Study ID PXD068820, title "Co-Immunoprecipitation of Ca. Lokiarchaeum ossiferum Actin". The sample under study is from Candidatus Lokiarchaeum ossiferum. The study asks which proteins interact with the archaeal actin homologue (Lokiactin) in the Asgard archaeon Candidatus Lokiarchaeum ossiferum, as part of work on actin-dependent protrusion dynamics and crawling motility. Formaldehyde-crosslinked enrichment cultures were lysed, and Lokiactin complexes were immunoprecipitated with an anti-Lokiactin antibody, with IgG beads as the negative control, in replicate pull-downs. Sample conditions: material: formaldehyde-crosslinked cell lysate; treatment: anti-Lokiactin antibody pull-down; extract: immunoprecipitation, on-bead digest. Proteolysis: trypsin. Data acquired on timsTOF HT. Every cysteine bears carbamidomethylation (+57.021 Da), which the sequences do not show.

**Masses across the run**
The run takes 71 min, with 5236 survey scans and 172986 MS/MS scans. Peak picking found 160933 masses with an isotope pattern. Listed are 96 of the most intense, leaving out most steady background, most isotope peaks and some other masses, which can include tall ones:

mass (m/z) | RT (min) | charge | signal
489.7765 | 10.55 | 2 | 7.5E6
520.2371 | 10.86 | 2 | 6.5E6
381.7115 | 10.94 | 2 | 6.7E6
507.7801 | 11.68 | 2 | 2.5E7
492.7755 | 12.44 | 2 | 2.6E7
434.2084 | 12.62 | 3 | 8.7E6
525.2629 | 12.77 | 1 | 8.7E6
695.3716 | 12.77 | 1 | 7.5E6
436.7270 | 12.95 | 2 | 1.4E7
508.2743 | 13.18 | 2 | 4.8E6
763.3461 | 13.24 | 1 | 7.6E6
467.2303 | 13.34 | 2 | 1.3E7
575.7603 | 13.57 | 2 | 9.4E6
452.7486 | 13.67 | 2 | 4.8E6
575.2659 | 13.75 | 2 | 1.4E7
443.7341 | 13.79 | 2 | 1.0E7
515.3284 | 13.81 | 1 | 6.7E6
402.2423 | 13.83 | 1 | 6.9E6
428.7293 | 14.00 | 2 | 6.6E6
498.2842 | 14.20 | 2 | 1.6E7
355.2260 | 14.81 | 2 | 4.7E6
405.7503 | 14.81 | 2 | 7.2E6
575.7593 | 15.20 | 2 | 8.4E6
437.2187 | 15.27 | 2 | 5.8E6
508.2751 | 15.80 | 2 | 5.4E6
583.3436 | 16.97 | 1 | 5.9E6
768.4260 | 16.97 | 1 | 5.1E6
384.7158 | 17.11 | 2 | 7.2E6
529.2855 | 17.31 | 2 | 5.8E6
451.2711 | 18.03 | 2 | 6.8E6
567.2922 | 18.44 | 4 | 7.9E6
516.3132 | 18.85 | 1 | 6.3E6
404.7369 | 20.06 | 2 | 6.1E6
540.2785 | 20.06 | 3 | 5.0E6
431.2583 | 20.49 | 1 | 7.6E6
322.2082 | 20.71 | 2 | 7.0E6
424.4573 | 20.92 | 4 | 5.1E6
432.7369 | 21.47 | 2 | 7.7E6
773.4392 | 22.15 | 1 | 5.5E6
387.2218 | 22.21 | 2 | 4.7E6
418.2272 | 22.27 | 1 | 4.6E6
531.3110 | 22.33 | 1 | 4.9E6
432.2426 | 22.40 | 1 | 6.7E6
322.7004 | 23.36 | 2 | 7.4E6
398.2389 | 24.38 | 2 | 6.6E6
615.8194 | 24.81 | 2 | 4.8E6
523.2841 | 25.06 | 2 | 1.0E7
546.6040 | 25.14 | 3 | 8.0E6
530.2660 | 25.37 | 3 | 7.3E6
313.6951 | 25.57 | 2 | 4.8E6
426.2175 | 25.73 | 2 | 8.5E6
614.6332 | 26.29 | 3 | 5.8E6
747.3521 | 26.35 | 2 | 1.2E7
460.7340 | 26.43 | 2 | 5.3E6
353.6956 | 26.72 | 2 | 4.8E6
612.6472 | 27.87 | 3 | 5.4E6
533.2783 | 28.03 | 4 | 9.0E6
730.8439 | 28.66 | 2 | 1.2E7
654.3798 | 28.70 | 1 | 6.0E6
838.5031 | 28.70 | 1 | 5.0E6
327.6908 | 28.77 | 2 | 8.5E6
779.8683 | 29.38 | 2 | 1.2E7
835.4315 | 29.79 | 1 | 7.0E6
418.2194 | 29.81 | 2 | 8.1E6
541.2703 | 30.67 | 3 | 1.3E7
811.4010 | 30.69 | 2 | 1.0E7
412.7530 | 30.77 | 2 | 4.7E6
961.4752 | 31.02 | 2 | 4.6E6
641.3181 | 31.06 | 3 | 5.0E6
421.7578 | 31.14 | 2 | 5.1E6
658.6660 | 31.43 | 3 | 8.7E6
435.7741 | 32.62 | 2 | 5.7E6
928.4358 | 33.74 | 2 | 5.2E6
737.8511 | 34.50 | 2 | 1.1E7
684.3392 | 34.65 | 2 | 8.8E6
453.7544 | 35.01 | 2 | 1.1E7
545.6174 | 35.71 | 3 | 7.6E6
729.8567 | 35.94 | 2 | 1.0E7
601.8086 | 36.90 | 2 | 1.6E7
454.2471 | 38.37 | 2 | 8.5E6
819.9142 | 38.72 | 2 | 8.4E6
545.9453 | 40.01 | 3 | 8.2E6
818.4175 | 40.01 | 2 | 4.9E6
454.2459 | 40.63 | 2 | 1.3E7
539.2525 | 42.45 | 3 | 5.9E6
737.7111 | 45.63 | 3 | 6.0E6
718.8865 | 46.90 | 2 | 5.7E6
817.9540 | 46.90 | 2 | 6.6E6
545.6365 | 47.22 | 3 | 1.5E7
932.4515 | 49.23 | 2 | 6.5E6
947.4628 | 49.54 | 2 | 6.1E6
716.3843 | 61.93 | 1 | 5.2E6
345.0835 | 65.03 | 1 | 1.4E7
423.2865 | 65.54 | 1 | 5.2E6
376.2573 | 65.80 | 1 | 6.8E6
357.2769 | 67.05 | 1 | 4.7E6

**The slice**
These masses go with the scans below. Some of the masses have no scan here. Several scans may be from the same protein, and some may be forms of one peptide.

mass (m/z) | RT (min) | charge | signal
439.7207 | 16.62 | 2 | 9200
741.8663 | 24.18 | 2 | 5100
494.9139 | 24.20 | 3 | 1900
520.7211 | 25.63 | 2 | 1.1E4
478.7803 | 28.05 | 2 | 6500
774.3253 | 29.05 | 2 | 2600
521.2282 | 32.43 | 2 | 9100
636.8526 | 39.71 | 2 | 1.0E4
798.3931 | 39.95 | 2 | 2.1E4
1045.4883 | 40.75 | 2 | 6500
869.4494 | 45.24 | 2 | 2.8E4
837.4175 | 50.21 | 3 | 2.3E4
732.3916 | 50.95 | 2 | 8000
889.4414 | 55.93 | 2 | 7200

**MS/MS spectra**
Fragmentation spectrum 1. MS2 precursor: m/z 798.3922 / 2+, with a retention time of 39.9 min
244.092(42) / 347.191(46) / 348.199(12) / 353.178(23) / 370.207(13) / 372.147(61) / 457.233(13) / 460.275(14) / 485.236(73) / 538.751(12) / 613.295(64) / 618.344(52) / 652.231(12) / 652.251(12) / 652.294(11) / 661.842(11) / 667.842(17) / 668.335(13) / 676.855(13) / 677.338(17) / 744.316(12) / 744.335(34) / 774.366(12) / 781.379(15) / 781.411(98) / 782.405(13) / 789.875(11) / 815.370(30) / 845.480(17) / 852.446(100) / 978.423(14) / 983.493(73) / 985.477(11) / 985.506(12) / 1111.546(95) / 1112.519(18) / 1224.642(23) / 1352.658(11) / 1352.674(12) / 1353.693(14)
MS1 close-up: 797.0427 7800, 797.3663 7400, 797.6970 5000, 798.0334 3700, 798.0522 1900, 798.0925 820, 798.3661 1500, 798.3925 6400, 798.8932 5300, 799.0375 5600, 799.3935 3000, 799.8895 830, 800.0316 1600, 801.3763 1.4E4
Assignment: DQQLQMAYGTIAEK
Confidence in the match: confident, 99%
Protein: Chromosome partition protein Smc (NEF87_000731, A0ABY6HPH9)
Peaks accounted for:
244.092(42) [b2] / 347.191(46) [y3] / 348.199(12) [?] / 353.178(23) [?] / 370.207(13) [int(QQL)] / 372.147(61) [b3] / 457.233(13) [?] / 460.275(14) [y4] / 485.236(73) [b4] / 538.751(12) [?] / 613.295(64) [b5] / 618.344(52) [y6] / 652.231(12) [?] / 652.251(12) [?] / 652.294(11) [?] / 661.842(11) [?] / 667.842(17) [y12-H2O²⁺] / 668.335(13) [y12-NH3²⁺] / 676.855(13) [y12²⁺] / 677.338(17) [?] / 744.316(12) [?] / 744.335(34) [b6] / 774.366(12) [?] / 781.379(15) [?] / 781.411(98) [y7] / 782.405(13) [?] / 789.875(11) [precursor-NH3²⁺] / 815.370(30) [b7] / 845.480(17) [?] / 852.446(100) [y8] / 978.423(14) [b8] / 983.493(73) [y9] / 985.477(11) [?] / 985.506(12) [?] / 1111.546(95) [y10] / 1112.519(18) [?] / 1224.642(23) [y11] / 1352.658(11) [?] / 1352.674(12) [y12] / 1353.693(14) [?]

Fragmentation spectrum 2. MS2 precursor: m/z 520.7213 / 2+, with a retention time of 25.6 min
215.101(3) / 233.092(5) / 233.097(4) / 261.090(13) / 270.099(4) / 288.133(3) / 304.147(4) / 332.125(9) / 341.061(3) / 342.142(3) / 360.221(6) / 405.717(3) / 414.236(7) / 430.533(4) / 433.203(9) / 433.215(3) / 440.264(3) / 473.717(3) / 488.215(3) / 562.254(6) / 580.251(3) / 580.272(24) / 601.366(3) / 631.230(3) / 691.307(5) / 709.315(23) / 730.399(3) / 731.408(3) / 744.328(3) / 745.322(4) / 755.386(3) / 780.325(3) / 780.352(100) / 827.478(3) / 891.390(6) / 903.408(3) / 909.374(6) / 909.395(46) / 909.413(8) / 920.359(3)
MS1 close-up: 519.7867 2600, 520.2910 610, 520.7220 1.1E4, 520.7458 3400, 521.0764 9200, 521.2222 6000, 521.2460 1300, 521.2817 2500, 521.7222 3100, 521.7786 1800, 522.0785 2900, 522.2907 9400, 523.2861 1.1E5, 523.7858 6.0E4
Assignment: MEAEFEER
Confidence in the match: confident, 99%
Protein: Chromosome partition protein Smc (NEF87_000731, A0ABY6HPH9)
Peaks accounted for:
215.101(3) [?] / 233.092(5) [?] / 233.097(4) [a2] / 261.090(13) [b2] / 270.099(4) [?] / 288.133(3) [?] / 304.147(4) [?] / 332.125(9) [b3] / 341.061(3) [?] / 342.142(3) [?] / 360.221(6) [?] / 405.717(3) [?] / 414.236(7) [?] / 430.533(4) [?] / 433.203(9) [y3] / 433.215(3) [?] / 440.264(3) [?] / 473.717(3) [?] / 488.215(3) [?] / 562.254(6) [?] / 580.251(3) [?] / 580.272(24) [y4] / 601.366(3) [?] / 631.230(3) [?] / 691.307(5) [y5-H2O] / 709.315(23) [y5] / 730.399(3) [?] / 731.408(3) [?] / 744.328(3) [?] / 745.322(4) [?] / 755.386(3) [?] / 780.325(3) [?] / 780.352(100) [y6] / 827.478(3) [?] / 891.390(6) [y7-H2O] / 903.408(3) [?] / 909.374(6) [?] / 909.395(46) [y7] / 909.413(8) [?] / 920.359(3) [?]

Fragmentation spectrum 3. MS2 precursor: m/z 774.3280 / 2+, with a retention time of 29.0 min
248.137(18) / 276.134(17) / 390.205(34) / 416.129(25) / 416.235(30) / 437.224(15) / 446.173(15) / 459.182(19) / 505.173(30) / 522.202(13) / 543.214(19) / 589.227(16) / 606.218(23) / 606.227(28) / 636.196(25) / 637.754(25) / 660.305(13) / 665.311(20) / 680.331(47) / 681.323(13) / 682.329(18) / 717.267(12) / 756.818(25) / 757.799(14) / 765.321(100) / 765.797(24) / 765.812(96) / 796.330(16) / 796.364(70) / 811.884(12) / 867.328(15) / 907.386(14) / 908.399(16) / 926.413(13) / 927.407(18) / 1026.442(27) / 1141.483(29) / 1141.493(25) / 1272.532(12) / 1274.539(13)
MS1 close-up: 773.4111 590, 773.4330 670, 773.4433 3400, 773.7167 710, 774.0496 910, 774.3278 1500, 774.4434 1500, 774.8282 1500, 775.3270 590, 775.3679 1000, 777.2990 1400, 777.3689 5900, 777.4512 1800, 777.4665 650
Assignment: QFMDTEDQYQSR
Confidence in the match: confident, 99%
Protein: Chromosome partition protein Smc (NEF87_000731, A0ABY6HPH9)
Peaks accounted for:
248.137(18) [a2] / 276.134(17) [b2] / 390.205(34) [y3] / 416.129(25) [?] / 416.235(30) [?] / 437.224(15) [?] / 446.173(15) [?] / 459.182(19) [?] / 505.173(30) [b4-NH3] / 522.202(13) [b4] / 543.214(19) [?] / 589.227(16) [?] / 606.218(23) [b5-NH3] / 606.227(28) [?] / 636.196(25) [?] / 637.754(25) [?] / 660.305(13) [?] / 665.311(20) [?] / 680.331(47) [?] / 681.323(13) [y5] / 682.329(18) [?] / 717.267(12) [?] / 756.818(25) [?] / 757.799(14) [?] / 765.321(100) [precursor-H2O²⁺] / 765.797(24) [?] / 765.812(96) [precursor-NH3²⁺] / 796.330(16) [?] / 796.364(70) [y6] / 811.884(12) [?] / 867.328(15) [b7] / 907.386(14) [y7-H2O] / 908.399(16) [?] / 926.413(13) [?] / 927.407(18) [?] / 1026.442(27) [y8] / 1141.483(29) [y9] / 1141.493(25) [?] / 1272.532(12) [y10] / 1274.539(13) [?]

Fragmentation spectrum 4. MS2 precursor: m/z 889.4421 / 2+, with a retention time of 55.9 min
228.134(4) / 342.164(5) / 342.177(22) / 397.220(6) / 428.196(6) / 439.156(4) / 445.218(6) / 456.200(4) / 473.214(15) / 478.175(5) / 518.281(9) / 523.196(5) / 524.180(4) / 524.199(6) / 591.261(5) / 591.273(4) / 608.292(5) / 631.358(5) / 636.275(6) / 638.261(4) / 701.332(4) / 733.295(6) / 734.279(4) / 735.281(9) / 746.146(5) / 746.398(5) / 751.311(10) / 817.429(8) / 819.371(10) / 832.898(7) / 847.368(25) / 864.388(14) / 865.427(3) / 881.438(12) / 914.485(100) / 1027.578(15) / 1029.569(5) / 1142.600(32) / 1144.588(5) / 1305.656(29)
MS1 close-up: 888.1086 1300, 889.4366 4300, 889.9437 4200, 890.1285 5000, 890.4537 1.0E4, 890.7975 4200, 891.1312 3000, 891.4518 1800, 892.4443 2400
Assignment: INNMYDLPADIEELK
Confidence in the match: confident, 99%
Protein: Chromosome partition protein Smc (NEF87_000731, A0ABY6HPH9)
Peaks accounted for:
228.134(4) [b2] / 342.164(5) [?] / 342.177(22) [b3] / 397.220(6) [?] / 428.196(6) [?] / 439.156(4) [?] / 445.218(6) [?] / 456.200(4) [b4-NH3] / 473.214(15) [b4] / 478.175(5) [?] / 518.281(9) [y4] / 523.196(5) [int(NNMY)] / 524.180(4) [int(NMYD)] / 524.199(6) [?] / 591.261(5) [?] / 591.273(4) [?] / 608.292(5) [?] / 631.358(5) [y5] / 636.275(6) [b5] / 638.261(4) [?] / 701.332(4) [?] / 733.295(6) [b6-H2O] / 734.279(4) [b6-NH3] / 735.281(9) [?] / 746.146(5) [?] / 746.398(5) [y6] / 751.311(10) [b6] / 817.429(8) [y7] / 819.371(10) [?] / 832.898(7) [y14²⁺] / 847.368(25) [b7-NH3] / 864.388(14) [b7] / 865.427(3) [?] / 881.438(12) [?] / 914.485(100) [y8] / 1027.578(15) [y9] / 1029.569(5) [?] / 1142.600(32) [y10] / 1144.588(5) [?] / 1305.656(29) [y11]

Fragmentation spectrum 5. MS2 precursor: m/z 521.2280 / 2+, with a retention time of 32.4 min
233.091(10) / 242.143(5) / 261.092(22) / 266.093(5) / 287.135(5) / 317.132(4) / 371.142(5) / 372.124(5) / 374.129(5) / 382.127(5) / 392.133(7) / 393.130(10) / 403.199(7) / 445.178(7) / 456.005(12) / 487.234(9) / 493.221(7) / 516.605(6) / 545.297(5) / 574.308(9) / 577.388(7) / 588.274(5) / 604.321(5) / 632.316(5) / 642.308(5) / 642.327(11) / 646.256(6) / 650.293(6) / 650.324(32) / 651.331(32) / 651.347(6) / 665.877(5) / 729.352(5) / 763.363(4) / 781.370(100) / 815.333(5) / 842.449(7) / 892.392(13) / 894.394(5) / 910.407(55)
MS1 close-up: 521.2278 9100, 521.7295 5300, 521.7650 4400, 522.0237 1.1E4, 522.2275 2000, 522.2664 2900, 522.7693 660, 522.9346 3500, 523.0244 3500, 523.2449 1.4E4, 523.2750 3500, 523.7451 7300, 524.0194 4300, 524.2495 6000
Assignment: MEMEFAQR
Confidence in the match: probable, 90%
Protein: Chromosome partition protein Smc (NEF87_000731, A0ABY6HPH9)
Peaks accounted for:
233.091(10) [?] / 242.143(5) [?] / 261.092(22) [b2] / 266.093(5) [?] / 287.135(5) [?] / 317.132(4) [?] / 371.142(5) [?] / 372.124(5) [?] / 374.129(5) [?] / 382.127(5) [?] / 392.133(7) [b3] / 393.130(10) [?] / 403.199(7) [?] / 445.178(7) [?] / 456.005(12) [?] / 487.234(9) [?] / 493.221(7) [?] / 516.605(6) [?] / 545.297(5) [?] / 574.308(9) [?] / 577.388(7) [?] / 588.274(5) [?] / 604.321(5) [?] / 632.316(5) [y5-H2O] / 642.308(5) [?] / 642.327(11) [?] / 646.256(6) [?] / 650.293(6) [?] / 650.324(32) [y5] / 651.331(32) [?] / 651.347(6) [?] / 665.877(5) [?] / 729.352(5) [?] / 763.363(4) [y6-H2O] / 781.370(100) [y6] / 815.333(5) [?] / 842.449(7) [?] / 892.392(13) [y7-H2O] / 894.394(5) [?] / 910.407(55) [y7]

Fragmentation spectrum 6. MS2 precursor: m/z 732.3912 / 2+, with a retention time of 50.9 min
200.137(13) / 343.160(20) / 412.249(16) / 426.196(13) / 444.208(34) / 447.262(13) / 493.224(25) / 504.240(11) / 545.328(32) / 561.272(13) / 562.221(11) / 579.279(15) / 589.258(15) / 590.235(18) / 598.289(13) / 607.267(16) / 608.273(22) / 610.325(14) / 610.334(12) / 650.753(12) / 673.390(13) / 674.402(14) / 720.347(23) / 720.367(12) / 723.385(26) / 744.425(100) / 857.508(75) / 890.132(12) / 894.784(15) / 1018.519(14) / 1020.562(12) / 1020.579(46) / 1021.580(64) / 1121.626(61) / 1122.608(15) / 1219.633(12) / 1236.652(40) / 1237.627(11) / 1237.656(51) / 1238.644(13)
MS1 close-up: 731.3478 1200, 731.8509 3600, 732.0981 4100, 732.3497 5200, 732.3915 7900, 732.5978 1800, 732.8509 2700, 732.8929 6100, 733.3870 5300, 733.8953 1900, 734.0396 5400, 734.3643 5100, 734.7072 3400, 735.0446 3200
Assignment: NLDTYIAQVGELK
Confidence in the match: confident, 99%
Protein: Chromosome partition protein Smc (NEF87_000731, A0ABY6HPH9)
Peaks accounted for:
200.137(13) [a2] / 343.160(20) [b3] / 412.249(16) [?] / 426.196(13) [b4-H2O] / 444.208(34) [b4] / 447.262(13) [?] / 493.224(25) [?] / 504.240(11) [?] / 545.328(32) [y5] / 561.272(13) [?] / 562.221(11) [?] / 579.279(15) [a5] / 589.258(15) [b5-H2O] / 590.235(18) [b5-NH3] / 598.289(13) [?] / 607.267(16) [b5] / 608.273(22) [?] / 610.325(14) [y11-NH3²⁺] / 610.334(12) [?] / 650.753(12) [?] / 673.390(13) [y6] / 674.402(14) [?] / 720.347(23) [b6] / 720.367(12) [?] / 723.385(26) [precursor-H2O²⁺] / 744.425(100) [y7] / 857.508(75) [y8] / 890.132(12) [?] / 894.784(15) [?] / 1018.519(14) [b9] / 1020.562(12) [?] / 1020.579(46) [y9] / 1021.580(64) [?] / 1121.626(61) [y10] / 1122.608(15) [?] / 1219.633(12) [y11-NH3] / 1236.652(40) [y11] / 1237.627(11) [?] / 1237.656(51) [y11 13C] / 1238.644(13) [?]

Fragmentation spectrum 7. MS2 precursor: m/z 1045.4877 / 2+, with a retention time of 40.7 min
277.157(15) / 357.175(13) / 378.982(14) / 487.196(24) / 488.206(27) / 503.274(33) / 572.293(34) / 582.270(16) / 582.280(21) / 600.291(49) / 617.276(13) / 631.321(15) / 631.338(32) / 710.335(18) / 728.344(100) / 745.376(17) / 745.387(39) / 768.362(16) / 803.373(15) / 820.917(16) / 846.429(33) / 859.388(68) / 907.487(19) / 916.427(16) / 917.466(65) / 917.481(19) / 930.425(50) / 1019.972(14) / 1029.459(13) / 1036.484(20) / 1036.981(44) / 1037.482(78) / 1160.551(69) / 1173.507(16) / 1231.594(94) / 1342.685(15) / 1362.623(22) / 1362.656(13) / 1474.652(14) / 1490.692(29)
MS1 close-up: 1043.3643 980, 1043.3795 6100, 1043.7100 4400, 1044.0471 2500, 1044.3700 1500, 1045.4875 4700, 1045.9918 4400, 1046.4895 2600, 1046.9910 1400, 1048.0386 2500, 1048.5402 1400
Assignment: EIDELQMANEATNQNLEK
Confidence in the match: confident, 99%
Protein: Chromosome partition protein Smc (NEF87_000731, A0ABY6HPH9)
Peaks accounted for:
277.157(15) [?] / 357.175(13) [int(NLE)] / 378.982(14) [?] / 487.196(24) [b4] / 488.206(27) [?] / 503.274(33) [y4] / 572.293(34) [a5] / 582.270(16) [?] / 582.280(21) [b5-H2O] / 600.291(49) [b5] / 617.276(13) [?] / 631.321(15) [?] / 631.338(32) [y5] / 710.335(18) [b6-H2O] / 728.344(100) [b6] / 745.376(17) [?] / 745.387(39) [y6] / 768.362(16) [?] / 803.373(15) [?] / 820.917(16) [?] / 846.429(33) [y7] / 859.388(68) [b7] / 907.487(19) [?] / 916.427(16) [?] / 917.466(65) [y8] / 917.481(19) [?] / 930.425(50) [b8] / 1019.972(14) [?] / 1029.459(13) [?] / 1036.484(20) [precursor-H2O²⁺] / 1036.981(44) [precursor-NH3²⁺] / 1037.482(78) [precursor-NH3²⁺ 13C] / 1160.551(69) [y10] / 1173.507(16) [b10] / 1231.594(94) [y11] / 1342.685(15) [?] / 1362.623(22) [y12] / 1362.656(13) [?] / 1474.652(14) [?] / 1490.692(29) [y13]

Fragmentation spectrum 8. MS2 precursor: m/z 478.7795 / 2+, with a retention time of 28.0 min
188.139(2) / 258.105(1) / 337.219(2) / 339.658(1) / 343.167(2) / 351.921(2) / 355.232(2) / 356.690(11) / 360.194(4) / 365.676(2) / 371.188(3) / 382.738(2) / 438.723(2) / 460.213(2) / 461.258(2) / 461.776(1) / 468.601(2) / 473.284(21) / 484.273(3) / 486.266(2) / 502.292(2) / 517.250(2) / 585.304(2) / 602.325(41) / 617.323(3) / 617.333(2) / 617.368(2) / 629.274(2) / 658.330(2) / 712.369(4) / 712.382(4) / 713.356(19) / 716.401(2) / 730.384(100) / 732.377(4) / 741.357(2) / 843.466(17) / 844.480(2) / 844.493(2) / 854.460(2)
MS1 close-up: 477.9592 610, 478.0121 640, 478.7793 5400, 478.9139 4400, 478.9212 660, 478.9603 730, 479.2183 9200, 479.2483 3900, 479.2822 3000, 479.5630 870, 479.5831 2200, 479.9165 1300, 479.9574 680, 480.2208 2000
Assignment: LIQELQGR
Confidence in the match: confident, 99%
Protein: Chromosome partition protein Smc (NEF87_000731, A0ABY6HPH9)
Peaks accounted for:
188.139(2) [?] / 258.105(1) [?] / 337.219(2) [b3-H2O] / 339.658(1) [?] / 343.167(2) [y3-NH3] / 351.921(2) [?] / 355.232(2) [b3] / 356.690(11) [y6-H2O²⁺] / 360.194(4) [y3] / 365.676(2) [?] / 371.188(3) [?] / 382.738(2) [?] / 438.723(2) [?] / 460.213(2) [?] / 461.258(2) [?] / 461.776(1) [?] / 468.601(2) [?] / 473.284(21) [y4] / 484.273(3) [b4] / 486.266(2) [?] / 502.292(2) [?] / 517.250(2) [?] / 585.304(2) [y5-NH3] / 602.325(41) [y5] / 617.323(3) [?] / 617.333(2) [?] / 617.368(2) [?] / 629.274(2) [?] / 658.330(2) [?] / 712.369(4) [y6-H2O] / 712.382(4) [?] / 713.356(19) [y6-NH3] / 716.401(2) [?] / 730.384(100) [y6] / 732.377(4) [?] / 741.357(2) [?] / 843.466(17) [y7] / 844.480(2) [?] / 844.493(2) [?] / 854.460(2) [?]

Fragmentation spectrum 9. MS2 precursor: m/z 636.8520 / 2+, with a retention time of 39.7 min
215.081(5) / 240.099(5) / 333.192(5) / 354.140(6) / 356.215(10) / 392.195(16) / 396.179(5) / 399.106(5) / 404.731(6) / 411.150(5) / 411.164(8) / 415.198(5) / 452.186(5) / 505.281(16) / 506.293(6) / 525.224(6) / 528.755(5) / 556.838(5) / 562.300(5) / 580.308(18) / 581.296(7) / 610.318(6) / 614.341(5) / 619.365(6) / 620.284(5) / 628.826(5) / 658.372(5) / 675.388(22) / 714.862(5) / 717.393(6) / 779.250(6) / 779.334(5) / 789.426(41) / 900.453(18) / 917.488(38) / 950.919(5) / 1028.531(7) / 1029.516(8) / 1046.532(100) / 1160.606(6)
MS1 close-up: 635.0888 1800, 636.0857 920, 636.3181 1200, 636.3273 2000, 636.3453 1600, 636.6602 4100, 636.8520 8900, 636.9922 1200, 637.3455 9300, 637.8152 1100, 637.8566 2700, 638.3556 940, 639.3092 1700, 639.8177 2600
Assignment: LIEQNGLINMK
Confidence in the match: confident, 99%
Protein: Chromosome partition protein Smc (NEF87_000731, A0ABY6HPH9)
Peaks accounted for:
215.081(5) [?] / 240.099(5) [?] / 333.192(5) [?] / 354.140(6) [?] / 356.215(10) [b3] / 392.195(16) [y3] / 396.179(5) [?] / 399.106(5) [?] / 404.731(6) [?] / 411.150(5) [?] / 411.164(8) [?] / 415.198(5) [?] / 452.186(5) [?] / 505.281(16) [y4] / 506.293(6) [?] / 525.224(6) [?] / 528.755(5) [?] / 556.838(5) [?] / 562.300(5) [?] / 580.308(18) [y10²⁺] / 581.296(7) [b5-NH3] / 610.318(6) [?] / 614.341(5) [?] / 619.365(6) [?] / 620.284(5) [?] / 628.826(5) [?] / 658.372(5) [?] / 675.388(22) [y6] / 714.862(5) [?] / 717.393(6) [?] / 779.250(6) [?] / 779.334(5) [?] / 789.426(41) [y7] / 900.453(18) [y8-NH3] / 917.488(38) [y8] / 950.919(5) [?] / 1028.531(7) [y9-H2O] / 1029.516(8) [y9-NH3] / 1046.532(100) [y9] / 1160.606(6) [?]

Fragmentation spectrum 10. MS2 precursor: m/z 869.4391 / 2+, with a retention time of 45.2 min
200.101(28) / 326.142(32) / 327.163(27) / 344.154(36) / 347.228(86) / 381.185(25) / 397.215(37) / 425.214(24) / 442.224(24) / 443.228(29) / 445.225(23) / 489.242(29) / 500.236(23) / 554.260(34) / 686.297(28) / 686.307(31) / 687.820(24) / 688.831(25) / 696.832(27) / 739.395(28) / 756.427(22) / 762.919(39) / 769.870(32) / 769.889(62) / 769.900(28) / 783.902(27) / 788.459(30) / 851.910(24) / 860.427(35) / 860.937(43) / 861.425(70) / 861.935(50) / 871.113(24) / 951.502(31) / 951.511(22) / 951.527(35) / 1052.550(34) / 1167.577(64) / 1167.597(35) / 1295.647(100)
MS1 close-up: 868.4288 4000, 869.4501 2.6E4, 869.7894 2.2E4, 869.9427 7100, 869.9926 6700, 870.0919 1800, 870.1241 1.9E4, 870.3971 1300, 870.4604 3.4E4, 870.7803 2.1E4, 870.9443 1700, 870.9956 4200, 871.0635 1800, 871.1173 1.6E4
Assignment: AQGSVQDTYEQLASLK
Confidence in the match: confident, 99%
Protein: Chromosome partition protein Smc (NEF87_000731, A0ABY6HPH9)
Peaks accounted for:
200.101(28) [b2] / 326.142(32) [b4-H2O] / 327.163(27) [?] / 344.154(36) [b4] / 347.228(86) [y3] / 381.185(25) [?] / 397.215(37) [?] / 425.214(24) [b5-H2O] / 442.224(24) [?] / 443.228(29) [b5] / 445.225(23) [?] / 489.242(29) [?] / 500.236(23) [?] / 554.260(34) [b6-NH3] / 686.297(28) [?] / 686.307(31) [b7] / 687.820(24) [?] / 688.831(25) [?] / 696.832(27) [?] / 739.395(28) [?] / 756.427(22) [?] / 762.919(39) [?] / 769.870(32) [?] / 769.889(62) [y14²⁺] / 769.900(28) [?] / 783.902(27) [?] / 788.459(30) [y7] / 851.910(24) [?] / 860.427(35) [precursor-H2O²⁺] / 860.937(43) [precursor-NH3²⁺] / 861.425(70) [?] / 861.935(50) [?] / 871.113(24) [?] / 951.502(31) [?] / 951.511(22) [y8] / 951.527(35) [?] / 1052.550(34) [y9] / 1167.577(64) [?] / 1167.597(35) [y10] / 1295.647(100) [y11]

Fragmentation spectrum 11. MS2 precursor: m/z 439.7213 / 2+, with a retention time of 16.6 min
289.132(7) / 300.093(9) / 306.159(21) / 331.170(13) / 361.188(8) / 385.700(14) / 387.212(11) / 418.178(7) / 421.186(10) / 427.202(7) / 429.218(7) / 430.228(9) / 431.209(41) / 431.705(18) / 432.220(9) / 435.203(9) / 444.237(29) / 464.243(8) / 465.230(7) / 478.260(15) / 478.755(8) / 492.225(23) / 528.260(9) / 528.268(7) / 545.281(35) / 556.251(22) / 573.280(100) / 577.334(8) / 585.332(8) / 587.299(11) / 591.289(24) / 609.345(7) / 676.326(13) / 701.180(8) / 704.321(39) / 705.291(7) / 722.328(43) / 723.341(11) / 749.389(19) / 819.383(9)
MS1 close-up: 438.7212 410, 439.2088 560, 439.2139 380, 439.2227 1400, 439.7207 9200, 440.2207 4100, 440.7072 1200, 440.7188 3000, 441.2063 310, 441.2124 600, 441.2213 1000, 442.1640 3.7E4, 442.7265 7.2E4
Assignment: RMVGEMR
Confidence in the match: confident, 99%
Protein: Chromosome partition protein Smc (NEF87_000731, A0ABY6HPH9)
Peaks accounted for:
289.132(7) [y2-NH3] / 300.093(9) [?] / 306.159(21) [y2] / 331.170(13) [?] / 361.188(8) [?] / 385.700(14) [?] / 387.212(11) [b3] / 418.178(7) [y3-NH3] / 421.186(10) [?] / 427.202(7) [?] / 429.218(7) [?] / 430.228(9) [?] / 431.209(41) [precursor-NH3²⁺] / 431.705(18) [?] / 432.220(9) [?] / 435.203(9) [y3] / 444.237(29) [b4] / 464.243(8) [?] / 465.230(7) [?] / 478.260(15) [?] / 478.755(8) [?] / 492.225(23) [y4] / 528.260(9) [?] / 528.268(7) [?] / 545.281(35) [a5] / 556.251(22) [b5-NH3] / 573.280(100) [b5] / 577.334(8) [?] / 585.332(8) [?] / 587.299(11) [?] / 591.289(24) [y5] / 609.345(7) [?] / 676.326(13) [a6] / 701.180(8) [?] / 704.321(39) [b6] / 705.291(7) [?] / 722.328(43) [y6] / 723.341(11) [?] / 749.389(19) [?] / 819.383(9) [?]

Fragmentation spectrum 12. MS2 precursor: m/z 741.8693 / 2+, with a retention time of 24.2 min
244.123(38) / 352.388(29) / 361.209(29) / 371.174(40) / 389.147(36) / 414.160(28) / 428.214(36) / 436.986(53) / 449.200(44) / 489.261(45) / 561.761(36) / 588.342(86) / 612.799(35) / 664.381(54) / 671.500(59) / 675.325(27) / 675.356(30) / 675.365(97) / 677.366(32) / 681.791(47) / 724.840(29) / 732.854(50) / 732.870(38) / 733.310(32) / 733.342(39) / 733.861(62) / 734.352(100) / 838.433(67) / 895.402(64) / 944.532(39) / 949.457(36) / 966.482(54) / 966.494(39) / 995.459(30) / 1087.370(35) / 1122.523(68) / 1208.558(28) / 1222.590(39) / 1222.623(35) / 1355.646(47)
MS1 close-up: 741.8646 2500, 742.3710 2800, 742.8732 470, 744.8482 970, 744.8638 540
Assignment: KMQEQYSVQVDK
Confidence in the match: confident, 99%
Protein: Chromosome partition protein Smc (NEF87_000731, A0ABY6HPH9)
Peaks accounted for:
244.123(38) [?] / 352.388(29) [?] / 361.209(29) [y3] / 371.174(40) [b3-NH3] / 389.147(36) [int(MQE)] / 414.160(28) [?] / 428.214(36) [?] / 436.986(53) [?] / 449.200(44) [?] / 489.261(45) [y4] / 561.761(36) [b9²⁺] / 588.342(86) [y5] / 612.799(35) [?] / 664.381(54) [?] / 671.500(59) [?] / 675.325(27) [?] / 675.356(30) [?] / 675.365(97) [y6] / 677.366(32) [?] / 681.791(47) [?] / 724.840(29) [?] / 732.854(50) [precursor-H2O²⁺] / 732.870(38) [?] / 733.310(32) [?] / 733.342(39) [precursor-NH3²⁺] / 733.861(62) [?] / 734.352(100) [?] / 838.433(67) [y7] / 895.402(64) [b7] / 944.532(39) [?] / 949.457(36) [y8-NH3] / 966.482(54) [?] / 966.494(39) [y8] / 995.459(30) [?] / 1087.370(35) [?] / 1122.523(68) [b9] / 1208.558(28) [?] / 1222.590(39) [?] / 1222.623(35) [?] / 1355.646(47) [?]

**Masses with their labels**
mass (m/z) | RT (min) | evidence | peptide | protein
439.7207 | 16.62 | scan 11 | RMVGEMR | Chromosome partition protein Smc (A0ABY6HPH9)
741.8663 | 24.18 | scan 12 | KMQEQYSVQVDK | Chromosome partition protein Smc (A0ABY6HPH9)
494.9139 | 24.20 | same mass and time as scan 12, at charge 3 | KMQEQYSVQVDK | Chromosome partition protein Smc (A0ABY6HPH9)
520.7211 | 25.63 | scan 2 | MEAEFEER | Chromosome partition protein Smc (A0ABY6HPH9)
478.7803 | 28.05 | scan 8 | LIQELQGR | Chromosome partition protein Smc (A0ABY6HPH9)
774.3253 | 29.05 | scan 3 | QFMDTEDQYQSR | Chromosome partition protein Smc (A0ABY6HPH9)
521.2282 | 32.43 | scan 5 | MEMEFAQR | Chromosome partition protein Smc (A0ABY6HPH9)
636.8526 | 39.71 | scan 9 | LIEQNGLINMK | Chromosome partition protein Smc (A0ABY6HPH9)
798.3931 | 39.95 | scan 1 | DQQLQMAYGTIAEK | Chromosome partition protein Smc (A0ABY6HPH9)
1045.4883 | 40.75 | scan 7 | EIDELQMANEATNQNLEK | Chromosome partition protein Smc (A0ABY6HPH9)
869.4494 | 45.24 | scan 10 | AQGSVQDTYEQLASLK | Chromosome partition protein Smc (A0ABY6HPH9)
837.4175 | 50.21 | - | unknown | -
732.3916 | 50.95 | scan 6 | NLDTYIAQVGELK | Chromosome partition protein Smc (A0ABY6HPH9)
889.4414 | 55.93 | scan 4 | INNMYDLPADIEELK | Chromosome partition protein Smc (A0ABY6HPH9)

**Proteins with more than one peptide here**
- Scans 1, 2, 3, 4, 5, 6, 7, 8, 9, 10, 11 and 12: 12 peptides of Chromosome partition protein Smc (NEF87_000731, A0ABY6HPH9). These scans cover residues 47-76, 83-96, 113-125, 128-138, 141-166, 173-184, 188-195 and 198-225 of its 452 residues.